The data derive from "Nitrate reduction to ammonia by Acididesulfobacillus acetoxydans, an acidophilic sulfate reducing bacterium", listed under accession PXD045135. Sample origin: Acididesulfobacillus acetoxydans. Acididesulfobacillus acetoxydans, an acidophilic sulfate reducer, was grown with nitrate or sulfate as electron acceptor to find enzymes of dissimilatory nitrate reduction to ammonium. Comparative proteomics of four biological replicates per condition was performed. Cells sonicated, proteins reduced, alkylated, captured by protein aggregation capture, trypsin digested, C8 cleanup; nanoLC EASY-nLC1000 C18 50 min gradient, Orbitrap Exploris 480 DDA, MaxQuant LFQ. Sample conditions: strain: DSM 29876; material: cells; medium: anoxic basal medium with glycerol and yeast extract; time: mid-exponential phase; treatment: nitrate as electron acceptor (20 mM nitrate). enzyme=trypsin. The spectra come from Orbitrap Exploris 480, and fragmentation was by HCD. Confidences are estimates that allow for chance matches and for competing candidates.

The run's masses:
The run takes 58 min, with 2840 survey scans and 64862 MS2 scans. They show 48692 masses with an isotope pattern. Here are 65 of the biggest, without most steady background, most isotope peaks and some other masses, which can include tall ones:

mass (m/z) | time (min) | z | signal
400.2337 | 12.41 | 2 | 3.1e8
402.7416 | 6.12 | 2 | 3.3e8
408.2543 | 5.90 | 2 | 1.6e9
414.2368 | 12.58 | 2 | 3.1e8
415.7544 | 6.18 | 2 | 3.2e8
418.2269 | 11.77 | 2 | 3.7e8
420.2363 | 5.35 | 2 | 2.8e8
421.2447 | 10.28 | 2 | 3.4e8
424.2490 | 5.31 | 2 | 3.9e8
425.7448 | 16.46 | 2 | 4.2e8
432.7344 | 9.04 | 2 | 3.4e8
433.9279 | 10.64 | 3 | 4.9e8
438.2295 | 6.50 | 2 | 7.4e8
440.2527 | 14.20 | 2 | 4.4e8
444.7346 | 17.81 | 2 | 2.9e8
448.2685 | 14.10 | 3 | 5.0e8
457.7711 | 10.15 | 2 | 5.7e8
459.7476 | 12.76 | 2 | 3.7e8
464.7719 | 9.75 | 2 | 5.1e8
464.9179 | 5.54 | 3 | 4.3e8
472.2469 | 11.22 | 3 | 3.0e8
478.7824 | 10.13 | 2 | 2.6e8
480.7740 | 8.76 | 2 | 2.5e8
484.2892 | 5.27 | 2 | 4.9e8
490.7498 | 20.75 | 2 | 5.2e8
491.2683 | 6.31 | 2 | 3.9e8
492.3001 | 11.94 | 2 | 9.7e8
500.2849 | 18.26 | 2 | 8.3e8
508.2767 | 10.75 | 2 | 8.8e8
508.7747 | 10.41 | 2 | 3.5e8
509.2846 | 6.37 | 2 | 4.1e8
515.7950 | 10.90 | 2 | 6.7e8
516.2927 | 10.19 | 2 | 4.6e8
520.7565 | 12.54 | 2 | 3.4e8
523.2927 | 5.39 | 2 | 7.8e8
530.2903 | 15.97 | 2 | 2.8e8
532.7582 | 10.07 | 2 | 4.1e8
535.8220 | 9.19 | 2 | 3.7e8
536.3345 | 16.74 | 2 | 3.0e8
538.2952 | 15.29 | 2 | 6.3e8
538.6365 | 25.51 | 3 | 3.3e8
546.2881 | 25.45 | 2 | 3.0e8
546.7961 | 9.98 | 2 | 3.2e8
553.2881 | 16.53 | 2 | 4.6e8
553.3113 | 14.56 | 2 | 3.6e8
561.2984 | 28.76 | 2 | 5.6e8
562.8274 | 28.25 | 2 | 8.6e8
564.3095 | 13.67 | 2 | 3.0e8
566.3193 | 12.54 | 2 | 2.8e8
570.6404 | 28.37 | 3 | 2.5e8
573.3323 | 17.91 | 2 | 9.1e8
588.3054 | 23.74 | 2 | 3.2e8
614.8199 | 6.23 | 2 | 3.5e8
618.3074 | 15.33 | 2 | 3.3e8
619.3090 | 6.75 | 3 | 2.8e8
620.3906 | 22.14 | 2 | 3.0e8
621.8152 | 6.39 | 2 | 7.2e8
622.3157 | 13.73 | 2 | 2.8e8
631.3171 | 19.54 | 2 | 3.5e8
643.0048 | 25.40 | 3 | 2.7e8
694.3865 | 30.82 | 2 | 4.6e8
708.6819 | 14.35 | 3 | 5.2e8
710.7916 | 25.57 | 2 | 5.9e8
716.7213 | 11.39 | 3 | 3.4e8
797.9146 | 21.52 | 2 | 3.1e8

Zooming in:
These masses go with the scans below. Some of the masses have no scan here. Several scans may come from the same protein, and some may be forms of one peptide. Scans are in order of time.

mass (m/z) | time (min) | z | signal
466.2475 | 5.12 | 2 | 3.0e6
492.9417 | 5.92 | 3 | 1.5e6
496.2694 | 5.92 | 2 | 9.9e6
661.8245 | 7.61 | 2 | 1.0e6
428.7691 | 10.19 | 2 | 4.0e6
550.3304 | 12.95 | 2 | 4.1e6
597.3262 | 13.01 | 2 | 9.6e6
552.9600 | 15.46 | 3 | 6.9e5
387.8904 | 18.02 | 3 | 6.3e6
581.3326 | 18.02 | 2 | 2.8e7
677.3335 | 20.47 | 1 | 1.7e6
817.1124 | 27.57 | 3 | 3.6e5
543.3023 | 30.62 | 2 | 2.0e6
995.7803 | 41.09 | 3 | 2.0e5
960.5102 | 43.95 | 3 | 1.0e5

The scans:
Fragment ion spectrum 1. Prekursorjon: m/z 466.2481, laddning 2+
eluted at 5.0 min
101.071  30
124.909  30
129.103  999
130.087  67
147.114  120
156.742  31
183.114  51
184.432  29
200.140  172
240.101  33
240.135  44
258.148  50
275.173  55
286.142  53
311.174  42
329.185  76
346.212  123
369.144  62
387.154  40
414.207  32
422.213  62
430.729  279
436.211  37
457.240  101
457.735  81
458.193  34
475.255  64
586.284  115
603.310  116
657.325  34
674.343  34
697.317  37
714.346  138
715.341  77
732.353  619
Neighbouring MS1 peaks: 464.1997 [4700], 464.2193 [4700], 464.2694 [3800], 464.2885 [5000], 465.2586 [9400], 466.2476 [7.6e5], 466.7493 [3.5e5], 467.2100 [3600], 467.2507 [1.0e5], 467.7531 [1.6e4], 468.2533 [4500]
Rank 1: AKEQEAQK
Chance of being right: 99%
Lower-ranked matches: none in contention
Interpreted peaks: 101.071 -> immonium Q, 129.103 -> y1-H2O, 130.087 -> y1-NH3, 147.114 -> y1, 183.114 -> b2-NH3, 200.140 -> b2, 258.148 -> y2-NH3, 275.173 -> y2, 311.174 -> b3-H2O, 329.185 -> b3, 346.212 -> y3, 369.144 -> int(EQE-H2O), 387.154 -> int(EQE), 422.213 -> y7-NH3++, 430.729 -> y7++, 457.240 -> b4, 457.735 -> precursor-NH3++, 458.193 -> int(EQEA), 475.255 -> y4, 586.284 -> b5, 603.310 -> y5, 657.325 -> b6, 714.346 -> y6-H2O, 715.341 -> y6-NH3, 732.353 -> y6

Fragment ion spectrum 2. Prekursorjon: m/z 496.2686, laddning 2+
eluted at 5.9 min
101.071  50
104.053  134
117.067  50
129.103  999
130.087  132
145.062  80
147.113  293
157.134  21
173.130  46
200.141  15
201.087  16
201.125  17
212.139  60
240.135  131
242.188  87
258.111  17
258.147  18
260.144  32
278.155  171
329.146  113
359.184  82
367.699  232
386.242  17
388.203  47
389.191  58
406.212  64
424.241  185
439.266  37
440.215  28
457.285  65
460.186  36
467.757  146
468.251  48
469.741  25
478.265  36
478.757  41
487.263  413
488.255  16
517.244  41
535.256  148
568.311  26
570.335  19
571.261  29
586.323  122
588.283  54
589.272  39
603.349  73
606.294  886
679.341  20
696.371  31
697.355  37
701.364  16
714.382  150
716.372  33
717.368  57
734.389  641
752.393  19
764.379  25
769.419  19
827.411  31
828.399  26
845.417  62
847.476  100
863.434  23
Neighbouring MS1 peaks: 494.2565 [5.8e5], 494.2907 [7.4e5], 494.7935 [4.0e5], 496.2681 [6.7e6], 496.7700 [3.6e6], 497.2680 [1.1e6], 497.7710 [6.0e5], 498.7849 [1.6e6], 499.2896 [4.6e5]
Rank 1: GSLKAEQMK
Chance of being right: 99%
Lower-ranked matches: none in contention
Interpreted peaks: 101.071 -> immonium Q, 104.053 -> immonium M, 117.067 -> a2, 129.103 -> y1-H2O, 130.087 -> y1-NH3, 145.062 -> b2, 147.113 -> y1, 173.130 -> int(SL-CO), 200.141 -> int(KA), 201.087 -> int(AE), 201.125 -> int(SL), 240.135 -> b3-H2O, 242.188 -> int(LK), 258.111 -> int(EQ), 258.147 -> b3, 260.144 -> y2-H2O, 278.155 -> y2, 329.146 -> int(AEQ), 359.184 -> y6-NH3++, 367.699 -> y6++, 386.242 -> b4, 388.203 -> y3-H2O, 389.191 -> y3-NH3, 406.212 -> y3, 424.241 -> y7++, 439.266 -> b5-H2O, 460.186 -> int(AEQM), 467.757 -> y8++, 487.263 -> precursor-H2O++, 517.244 -> y4-H2O, 535.256 -> y4, 568.311 -> b6-H2O, 586.323 -> b6, 588.283 -> y5-H2O, 589.272 -> y5-NH3, 606.294 -> y5, 696.371 -> b7-H2O, 697.355 -> b7-NH3, 714.382 -> b7, 716.372 -> y6-H2O, 717.368 -> y6-NH3, 734.389 -> y6, 827.411 -> b8-H2O, 828.399 -> b8-NH3, 845.417 -> b8, 847.476 -> y7

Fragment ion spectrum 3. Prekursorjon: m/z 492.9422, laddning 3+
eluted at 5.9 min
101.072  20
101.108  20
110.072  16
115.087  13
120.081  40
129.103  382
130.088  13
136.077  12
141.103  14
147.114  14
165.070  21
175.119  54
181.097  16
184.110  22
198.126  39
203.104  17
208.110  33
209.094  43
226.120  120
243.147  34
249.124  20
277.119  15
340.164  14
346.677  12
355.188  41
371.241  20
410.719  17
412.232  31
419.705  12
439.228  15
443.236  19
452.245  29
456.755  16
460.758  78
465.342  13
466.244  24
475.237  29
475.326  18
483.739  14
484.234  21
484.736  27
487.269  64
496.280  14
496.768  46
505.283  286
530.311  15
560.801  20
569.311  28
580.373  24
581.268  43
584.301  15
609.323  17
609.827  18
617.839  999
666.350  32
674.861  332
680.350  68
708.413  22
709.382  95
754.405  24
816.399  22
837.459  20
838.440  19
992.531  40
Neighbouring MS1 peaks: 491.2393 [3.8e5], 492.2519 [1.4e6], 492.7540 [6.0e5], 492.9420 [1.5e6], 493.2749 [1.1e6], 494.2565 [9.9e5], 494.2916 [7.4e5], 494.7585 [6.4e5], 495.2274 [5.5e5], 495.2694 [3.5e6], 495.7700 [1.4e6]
Rank 1: KNPQPPREQGGLR
Chance of being right: 99%
Lower-ranked matches: none in contention
Interpreted peaks: 101.072 -> immonium Q, 101.108 -> a1, 175.119 -> y1, 226.120 -> b2-NH3, 243.147 -> b2, 340.164 -> int(NPQ), 412.232 -> y11+++, 456.755 -> y8++, 487.269 -> precursor-NH3+++, 496.280 -> y9-H2O++, 496.768 -> y9-NH3++, 505.283 -> y9++, 530.311 -> y5, 560.801 -> y10-NH3++, 569.311 -> y10++, 609.323 -> y11-NH3++, 609.827 -> y11-NH3++ 13C, 617.839 -> y11++, 666.350 -> y12-NH3++, 674.861 -> y12++, 992.531 -> y9-NH3

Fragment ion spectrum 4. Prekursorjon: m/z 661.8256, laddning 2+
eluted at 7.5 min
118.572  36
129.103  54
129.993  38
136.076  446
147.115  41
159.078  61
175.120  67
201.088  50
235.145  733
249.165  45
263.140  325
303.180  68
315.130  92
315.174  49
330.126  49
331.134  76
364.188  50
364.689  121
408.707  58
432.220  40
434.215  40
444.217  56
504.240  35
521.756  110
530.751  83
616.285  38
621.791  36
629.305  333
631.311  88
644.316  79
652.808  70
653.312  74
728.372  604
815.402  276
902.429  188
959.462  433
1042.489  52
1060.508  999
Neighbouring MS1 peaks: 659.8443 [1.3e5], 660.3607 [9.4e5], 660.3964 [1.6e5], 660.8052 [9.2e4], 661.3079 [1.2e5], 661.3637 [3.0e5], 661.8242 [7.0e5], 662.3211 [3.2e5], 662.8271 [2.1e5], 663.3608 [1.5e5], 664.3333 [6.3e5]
Rank 1: YVTGSSPAQEGAR
Chance of being right: 99%
Lower-ranked matches: none in contention
Interpreted peaks: 136.076 -> immonium Y, 159.078 -> int(TG), 175.120 -> y1, 235.145 -> a2, 263.140 -> b2, 303.180 -> y3, 315.130 -> int(QEG), 364.188 -> b3, 364.689 -> y7++, 432.220 -> y4, 521.756 -> y11-H2O++, 530.751 -> y11++, 631.311 -> y6, 652.808 -> precursor-H2O++, 653.312 -> precursor-NH3++, 728.372 -> y7, 815.402 -> y8, 902.429 -> y9, 959.462 -> y10, 1042.489 -> y11-H2O, 1060.508 -> y11

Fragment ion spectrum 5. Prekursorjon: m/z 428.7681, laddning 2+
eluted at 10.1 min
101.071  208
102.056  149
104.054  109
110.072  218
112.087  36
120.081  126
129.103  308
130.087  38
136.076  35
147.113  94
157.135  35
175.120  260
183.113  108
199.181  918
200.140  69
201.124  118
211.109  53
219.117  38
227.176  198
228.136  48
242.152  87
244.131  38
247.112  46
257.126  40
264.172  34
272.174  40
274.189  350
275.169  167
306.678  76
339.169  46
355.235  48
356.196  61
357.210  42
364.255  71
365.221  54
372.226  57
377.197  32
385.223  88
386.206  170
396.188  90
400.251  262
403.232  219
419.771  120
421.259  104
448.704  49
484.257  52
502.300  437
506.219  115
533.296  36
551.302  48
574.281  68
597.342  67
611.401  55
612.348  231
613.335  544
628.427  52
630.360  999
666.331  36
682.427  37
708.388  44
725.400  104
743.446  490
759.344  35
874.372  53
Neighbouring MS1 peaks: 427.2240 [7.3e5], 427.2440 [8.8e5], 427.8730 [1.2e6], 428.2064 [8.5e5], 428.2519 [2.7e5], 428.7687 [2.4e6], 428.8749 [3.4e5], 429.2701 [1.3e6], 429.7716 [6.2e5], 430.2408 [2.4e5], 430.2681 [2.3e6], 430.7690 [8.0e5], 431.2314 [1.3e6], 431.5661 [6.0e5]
Rank 1: LLQVQGAK
Chance of being right: 99%
Lower-ranked matches: none in contention
Interpreted peaks: 101.071 -> immonium Q, 129.103 -> y1-H2O, 130.087 -> y1-NH3, 147.113 -> y1, 199.181 -> a2, 200.140 -> y2-H2O, 201.124 -> y2-NH3, 227.176 -> b2, 228.136 -> int(QV), 242.152 -> int(LQ), 257.126 -> int(QGA), 275.169 -> y3, 355.235 -> b3, 356.196 -> int(QVQ), 372.226 -> y7++, 385.223 -> y4-H2O, 386.206 -> y4-NH3, 403.232 -> y4, 502.300 -> y5, 613.335 -> y6-NH3, 630.360 -> y6, 743.446 -> y7

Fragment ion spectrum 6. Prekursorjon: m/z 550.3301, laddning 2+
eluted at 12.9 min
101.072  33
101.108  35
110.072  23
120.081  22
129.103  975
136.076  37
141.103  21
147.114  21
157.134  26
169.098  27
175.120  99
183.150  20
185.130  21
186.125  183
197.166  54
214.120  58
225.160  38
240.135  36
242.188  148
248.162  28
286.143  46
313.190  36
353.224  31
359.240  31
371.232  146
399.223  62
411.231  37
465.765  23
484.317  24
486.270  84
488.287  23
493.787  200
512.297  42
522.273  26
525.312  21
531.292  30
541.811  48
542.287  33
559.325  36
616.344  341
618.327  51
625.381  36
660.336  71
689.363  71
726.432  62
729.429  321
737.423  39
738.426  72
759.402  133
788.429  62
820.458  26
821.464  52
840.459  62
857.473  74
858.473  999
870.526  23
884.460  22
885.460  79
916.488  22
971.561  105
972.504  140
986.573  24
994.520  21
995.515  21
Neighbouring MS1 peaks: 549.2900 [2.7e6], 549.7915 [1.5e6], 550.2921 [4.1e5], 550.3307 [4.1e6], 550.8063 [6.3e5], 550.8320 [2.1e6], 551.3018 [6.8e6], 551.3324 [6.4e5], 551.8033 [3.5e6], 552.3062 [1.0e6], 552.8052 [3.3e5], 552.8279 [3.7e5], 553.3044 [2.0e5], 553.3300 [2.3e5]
Rank 1: LKEIGAEALR
Chance of being right: 99%
Lower-ranked matches: none in contention
Interpreted peaks: 101.108 -> immonium K, 175.120 -> y1, 225.160 -> b2-NH3, 242.188 -> b2, 353.224 -> b3-H2O, 359.240 -> y3, 371.232 -> b3, 484.317 -> b4, 488.287 -> y4, 493.787 -> y9++, 541.811 -> precursor-NH3++, 559.325 -> y5, 616.344 -> y6, 729.429 -> y7, 840.459 -> y8-H2O, 858.473 -> y8, 986.573 -> y9
Likely interfering peptide: ALQVAGETGVR [z=2] - 185.130 -> b2, 313.190 -> b3, 618.327 -> y6, 689.363 -> y7, 788.429 -> y8, 916.488 -> y9

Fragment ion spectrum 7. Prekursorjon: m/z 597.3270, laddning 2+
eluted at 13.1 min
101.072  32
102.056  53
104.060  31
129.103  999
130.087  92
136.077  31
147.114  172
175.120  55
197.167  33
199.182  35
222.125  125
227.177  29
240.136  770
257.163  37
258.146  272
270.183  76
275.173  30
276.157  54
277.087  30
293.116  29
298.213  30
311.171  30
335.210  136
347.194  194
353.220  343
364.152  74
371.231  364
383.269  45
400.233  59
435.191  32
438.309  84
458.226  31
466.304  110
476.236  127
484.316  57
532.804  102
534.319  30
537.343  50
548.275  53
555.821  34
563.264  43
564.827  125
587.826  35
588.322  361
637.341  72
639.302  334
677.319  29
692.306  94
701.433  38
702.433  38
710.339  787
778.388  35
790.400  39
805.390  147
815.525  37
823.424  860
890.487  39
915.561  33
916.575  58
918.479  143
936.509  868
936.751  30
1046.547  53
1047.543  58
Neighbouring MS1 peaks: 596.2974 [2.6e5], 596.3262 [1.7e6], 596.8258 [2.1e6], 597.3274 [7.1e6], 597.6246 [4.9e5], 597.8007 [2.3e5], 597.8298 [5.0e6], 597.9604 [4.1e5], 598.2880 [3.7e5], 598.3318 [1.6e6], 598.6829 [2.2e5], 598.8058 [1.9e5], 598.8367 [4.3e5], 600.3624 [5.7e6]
Rank 1: EKLLAYEAEK
Chance of being right: 99%
Lower-ranked matches: none in contention
Interpreted peaks: 102.056 -> a1, 129.103 -> y1-H2O, 130.087 -> y1-NH3, 136.077 -> immonium Y, 147.114 -> y1, 199.182 -> int(LL-CO), 227.177 -> int(LL), 240.136 -> b2-H2O, 258.146 -> b2, 276.157 -> y2, 293.116 -> int(YE), 298.213 -> int(LLA), 347.194 -> y3, 353.220 -> b3-H2O, 364.152 -> int(AYE), 371.231 -> b3, 435.191 -> int(AYEA), 458.226 -> y4-H2O, 466.304 -> b4-H2O, 476.236 -> y4, 484.316 -> b4, 532.804 -> y9++, 537.343 -> b5-H2O, 588.322 -> precursor-H2O++, 639.302 -> y5, 710.339 -> y6, 823.424 -> y7, 936.509 -> y8, 1047.543 -> b9
Likely interfering peptide: RQYDEILQK [z=2] - 275.173 -> y2, 563.264 -> b4, 692.306 -> b5, 805.390 -> b6, 918.479 -> b7

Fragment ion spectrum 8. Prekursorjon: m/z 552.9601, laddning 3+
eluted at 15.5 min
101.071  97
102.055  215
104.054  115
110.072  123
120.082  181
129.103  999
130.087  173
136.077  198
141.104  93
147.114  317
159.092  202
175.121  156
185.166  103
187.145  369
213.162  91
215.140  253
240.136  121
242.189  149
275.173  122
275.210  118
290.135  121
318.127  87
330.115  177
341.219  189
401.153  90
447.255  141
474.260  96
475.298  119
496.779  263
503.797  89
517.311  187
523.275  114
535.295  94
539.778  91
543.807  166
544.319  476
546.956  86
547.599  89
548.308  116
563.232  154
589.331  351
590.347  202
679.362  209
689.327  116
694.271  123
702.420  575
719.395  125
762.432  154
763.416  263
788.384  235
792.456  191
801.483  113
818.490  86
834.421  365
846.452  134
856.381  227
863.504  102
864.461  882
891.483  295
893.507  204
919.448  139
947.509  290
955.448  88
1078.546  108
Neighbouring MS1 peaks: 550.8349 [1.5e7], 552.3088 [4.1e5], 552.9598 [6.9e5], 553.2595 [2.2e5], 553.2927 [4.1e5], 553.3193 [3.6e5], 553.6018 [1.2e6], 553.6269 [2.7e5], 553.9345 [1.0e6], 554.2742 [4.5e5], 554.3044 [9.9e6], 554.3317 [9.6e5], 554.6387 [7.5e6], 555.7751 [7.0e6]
Rank 1: EKGGGPSENVLNNTLK
Chance of being right: 90%
Lower-ranked matches: none in contention
Interpreted peaks: 102.055 -> a1, 129.103 -> y1-H2O, 130.087 -> y1-NH3, 147.114 -> y1, 240.136 -> b2-H2O, 242.189 -> y2-H2O, 546.956 -> precursor-H2O+++, 589.331 -> y5, 702.420 -> y6, 801.483 -> y7, 856.381 -> b9, 955.448 -> b10
Likely interfering peptide: QAM(+15.99)AYMLDEDTVKK [z=3] - 275.210 -> y2, 590.347 -> y5, 719.395 -> y6, 834.421 -> y7, 947.509 -> y8, 1078.546 -> y9

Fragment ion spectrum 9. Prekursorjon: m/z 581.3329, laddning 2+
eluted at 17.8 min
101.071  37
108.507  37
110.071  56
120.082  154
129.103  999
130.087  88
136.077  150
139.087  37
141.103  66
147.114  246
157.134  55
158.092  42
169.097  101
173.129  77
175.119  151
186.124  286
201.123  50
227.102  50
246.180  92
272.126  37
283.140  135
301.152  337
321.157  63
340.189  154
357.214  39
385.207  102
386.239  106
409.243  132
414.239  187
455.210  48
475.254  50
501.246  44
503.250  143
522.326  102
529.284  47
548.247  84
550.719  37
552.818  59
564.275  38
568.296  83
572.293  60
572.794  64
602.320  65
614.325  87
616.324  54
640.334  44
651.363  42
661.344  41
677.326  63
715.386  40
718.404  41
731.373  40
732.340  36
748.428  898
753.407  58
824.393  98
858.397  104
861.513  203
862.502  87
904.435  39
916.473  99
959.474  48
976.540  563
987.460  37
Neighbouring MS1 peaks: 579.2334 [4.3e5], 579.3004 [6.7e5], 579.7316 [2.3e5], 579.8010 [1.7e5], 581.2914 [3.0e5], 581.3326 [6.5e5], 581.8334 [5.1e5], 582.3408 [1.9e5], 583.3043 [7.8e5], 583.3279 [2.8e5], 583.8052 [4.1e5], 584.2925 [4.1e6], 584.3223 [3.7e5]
Rank 1: GKDLPELYVK
Chance of being right: 99%
Lower-ranked matches: none in contention
Interpreted peaks: 129.103 -> y1-H2O, 130.087 -> y1-NH3, 136.077 -> immonium Y, 147.114 -> y1, 169.097 -> b2-NH3, 186.124 -> b2, 227.102 -> int(PE), 246.180 -> y2, 283.140 -> b3-H2O, 301.152 -> b3, 340.189 -> int(LPE), 357.214 -> int(KDL), 386.239 -> a4, 409.243 -> y3, 414.239 -> b4, 503.250 -> int(PELY), 522.326 -> y4, 552.818 -> y9++, 602.320 -> int(PELYV), 640.334 -> b6, 651.363 -> y5, 748.428 -> y6, 753.407 -> b7, 861.513 -> y7, 916.473 -> b8, 976.540 -> y8

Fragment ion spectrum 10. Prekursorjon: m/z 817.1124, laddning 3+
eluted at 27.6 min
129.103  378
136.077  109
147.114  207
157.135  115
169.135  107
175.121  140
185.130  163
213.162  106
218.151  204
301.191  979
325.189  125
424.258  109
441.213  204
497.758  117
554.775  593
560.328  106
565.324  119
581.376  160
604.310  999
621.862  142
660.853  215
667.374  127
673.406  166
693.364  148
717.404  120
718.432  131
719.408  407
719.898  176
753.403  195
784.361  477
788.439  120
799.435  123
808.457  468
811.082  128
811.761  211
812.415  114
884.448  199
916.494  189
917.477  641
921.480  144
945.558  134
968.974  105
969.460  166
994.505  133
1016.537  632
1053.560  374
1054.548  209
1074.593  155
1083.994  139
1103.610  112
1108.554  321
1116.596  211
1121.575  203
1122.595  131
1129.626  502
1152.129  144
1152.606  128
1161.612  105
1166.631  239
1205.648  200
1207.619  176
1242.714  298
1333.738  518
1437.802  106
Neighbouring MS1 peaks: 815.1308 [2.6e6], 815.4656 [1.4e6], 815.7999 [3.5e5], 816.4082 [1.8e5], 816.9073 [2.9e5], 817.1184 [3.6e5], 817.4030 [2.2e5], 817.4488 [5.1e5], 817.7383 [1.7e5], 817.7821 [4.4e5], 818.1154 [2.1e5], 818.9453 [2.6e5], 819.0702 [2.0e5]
Rank 1: SGRPEGEAPLNVLLVEDDRAIAK
Chance of being right: 99%
Lower-ranked matches: none in contention
Interpreted peaks: 129.103 -> y1-H2O, 147.114 -> y1, 157.135 -> int(AI-CO), 185.130 -> int(AI), 213.162 -> int(VL), 218.151 -> y2, 325.189 -> int(PLN), 424.258 -> int(PLNV), 441.213 -> b9++, 497.758 -> b10++, 554.775 -> b11++, 565.324 -> y10++, 604.310 -> b12++, 621.862 -> y11++, 660.853 -> b13++, 673.406 -> y6, 717.404 -> b14++, 719.408 -> y13-H2O++, 719.898 -> y13-NH3++, 784.361 -> b8, 788.439 -> y7, 917.477 -> y8, 994.505 -> b10, 1016.537 -> y9, 1108.554 -> b11, 1116.596 -> b21++, 1129.626 -> y10, 1152.129 -> b22++, 1207.619 -> b12, 1242.714 -> y11, 1437.802 -> y13-H2O

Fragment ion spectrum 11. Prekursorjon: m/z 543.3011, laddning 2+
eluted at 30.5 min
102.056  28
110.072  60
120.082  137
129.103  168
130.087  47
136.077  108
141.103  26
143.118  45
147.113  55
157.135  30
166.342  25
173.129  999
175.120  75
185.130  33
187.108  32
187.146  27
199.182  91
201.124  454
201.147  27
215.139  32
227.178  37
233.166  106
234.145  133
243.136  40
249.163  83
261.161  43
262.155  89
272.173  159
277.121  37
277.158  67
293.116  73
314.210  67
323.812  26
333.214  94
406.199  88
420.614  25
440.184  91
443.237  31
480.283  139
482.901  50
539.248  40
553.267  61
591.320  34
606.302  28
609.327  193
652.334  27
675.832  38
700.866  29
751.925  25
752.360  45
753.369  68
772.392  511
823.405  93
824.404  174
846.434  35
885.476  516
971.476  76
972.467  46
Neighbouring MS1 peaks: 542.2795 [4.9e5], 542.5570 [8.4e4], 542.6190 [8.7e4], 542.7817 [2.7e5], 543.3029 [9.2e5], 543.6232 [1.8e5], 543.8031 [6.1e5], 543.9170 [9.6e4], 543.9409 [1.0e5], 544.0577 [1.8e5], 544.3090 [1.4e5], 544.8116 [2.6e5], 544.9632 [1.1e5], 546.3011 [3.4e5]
Rank 1: SLLYEFVSK
Chance of being right: 99%
Lower-ranked matches: none in contention
Interpreted peaks: 102.056 -> immonium E, 120.082 -> immonium F, 129.103 -> y1-H2O, 130.087 -> y1-NH3, 136.077 -> immonium Y, 147.113 -> y1, 173.129 -> a2, 187.108 -> int(VS), 199.182 -> int(LL-CO), 201.124 -> b2, 227.178 -> int(LL), 234.145 -> y2, 249.163 -> int(LY-CO), 277.121 -> int(EF), 277.158 -> int(LY), 293.116 -> int(YE), 314.210 -> b3, 333.214 -> y3, 406.199 -> int(LYE), 440.184 -> int(YEF), 443.237 -> y7++, 480.283 -> y4, 539.248 -> int(YEFV), 553.267 -> int(LYEF), 591.320 -> y5-H2O, 609.327 -> y5, 772.392 -> y6, 885.476 -> y7

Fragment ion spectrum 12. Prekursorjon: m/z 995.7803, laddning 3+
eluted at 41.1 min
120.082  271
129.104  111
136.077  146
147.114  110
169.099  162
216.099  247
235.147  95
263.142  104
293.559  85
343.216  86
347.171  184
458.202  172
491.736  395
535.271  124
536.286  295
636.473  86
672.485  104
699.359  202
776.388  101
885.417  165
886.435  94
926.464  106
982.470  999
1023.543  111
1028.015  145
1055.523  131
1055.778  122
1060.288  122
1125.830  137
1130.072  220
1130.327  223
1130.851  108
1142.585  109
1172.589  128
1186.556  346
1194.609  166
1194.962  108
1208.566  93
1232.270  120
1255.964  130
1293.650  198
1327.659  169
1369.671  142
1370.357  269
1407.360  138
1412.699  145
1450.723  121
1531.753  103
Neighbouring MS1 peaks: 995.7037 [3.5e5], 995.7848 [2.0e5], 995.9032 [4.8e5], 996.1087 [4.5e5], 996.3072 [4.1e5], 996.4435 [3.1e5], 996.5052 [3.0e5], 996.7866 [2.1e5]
Rank 1: VYTPSDLEGMDYAEDLGFPGEYPYTR
Chance of being right: 90%
Lower-ranked matches: none in contention
Interpreted peaks: 120.082 -> immonium F, 136.077 -> immonium Y, 235.147 -> a2, 263.142 -> b2, 491.736 -> y8++, 536.286 -> y4, 699.359 -> y5, 776.388 -> b7, 885.417 -> y7, 982.470 -> y8, 1186.556 -> y10

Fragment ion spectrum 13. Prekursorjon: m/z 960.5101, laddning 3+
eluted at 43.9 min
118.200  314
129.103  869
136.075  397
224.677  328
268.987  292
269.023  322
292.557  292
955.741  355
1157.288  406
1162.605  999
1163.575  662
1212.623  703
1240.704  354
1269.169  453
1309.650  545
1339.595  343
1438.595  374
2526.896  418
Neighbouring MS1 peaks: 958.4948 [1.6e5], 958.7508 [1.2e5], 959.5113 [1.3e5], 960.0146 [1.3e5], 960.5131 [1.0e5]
Rank 1: DKVLGLDLGADDYLTKPFAMDELLAR
Chance of being right: 60%
Lower-ranked matches: none in contention
Interpreted peaks: 136.075 -> immonium Y, 1162.605 -> y10, 1212.623 -> b12, 1269.169 -> y23++

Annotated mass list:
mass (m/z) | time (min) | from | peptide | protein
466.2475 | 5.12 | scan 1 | AKEQEAQK | CRISPR-associated protein TM1802 (A0A8S0Y048)
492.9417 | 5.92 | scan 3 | KNPQPPREQGGLR | Stage 0 sporulation protein A homolog (A0A8S0W1K0)
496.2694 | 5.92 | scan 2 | GSLKAEQMK | 4Fe-4S ferredoxin, iron-sulphur binding, conserved site (A0A8S0Y4V7)
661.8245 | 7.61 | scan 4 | YVTGSSPAQEGAR | CRISPR-associated protein TM1802 (A0A8S0Y048)
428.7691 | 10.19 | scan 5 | LLQVQGAK | CRISPR-associated protein TM1802 (A0A8S0Y048)
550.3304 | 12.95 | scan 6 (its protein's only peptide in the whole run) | LKEIGAEALR | Methyltransferase domain protein (A0A8S0XD77) (rests on one peptide)
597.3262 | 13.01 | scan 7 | EKLLAYEAEK | CRISPR-associated protein TM1802 (A0A8S0Y048)
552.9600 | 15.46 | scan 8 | EKGGGPSENVLNNTLK | CRISPR-associated protein TM1802 (A0A8S0Y048)
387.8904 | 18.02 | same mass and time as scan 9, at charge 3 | GKDLPELYVK | CRISPR-associated protein TM1802 (A0A8S0Y048)
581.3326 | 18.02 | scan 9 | GKDLPELYVK | CRISPR-associated protein TM1802 (A0A8S0Y048)
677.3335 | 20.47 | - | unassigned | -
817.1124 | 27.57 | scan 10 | SGRPEGEAPLNVLLVEDDRAIAK | Stage 0 sporulation protein A homolog (A0A8S0W1K0)
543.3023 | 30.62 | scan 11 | SLLYEFVSK | CRISPR-associated protein TM1802 (A0A8S0Y048)
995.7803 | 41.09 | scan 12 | VYTPSDLEGMDYAEDLGFPGEYPYTR | Methylmalonyl-CoA mutase (A0A8S0W3L3)
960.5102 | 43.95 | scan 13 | DKVLGLDLGADDYLTKPFAMDELLAR (uncertain) | Stage 0 sporulation protein A homolog (A0A8S0W1K0), if the peptide is right

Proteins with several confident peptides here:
- Scans 1, 4, 5, 7, 8, 9 and 11: 7 peptides of CRISPR-associated protein TM1802 (DEACI_0127, A0A8S0Y048). These scans cover residues 118-133, 226-238, 506-514, 585-592, 611-620, 623-632 and 680-687 of its 687 residues.
- Scans 3 and 10: 2 peptides of Stage 0 sporulation protein A homolog (DEACI_0040, A0A8S0W1K0). These scans cover residues 2-24 and 128-140 of its 236 residues. Scan 13 may belong here too.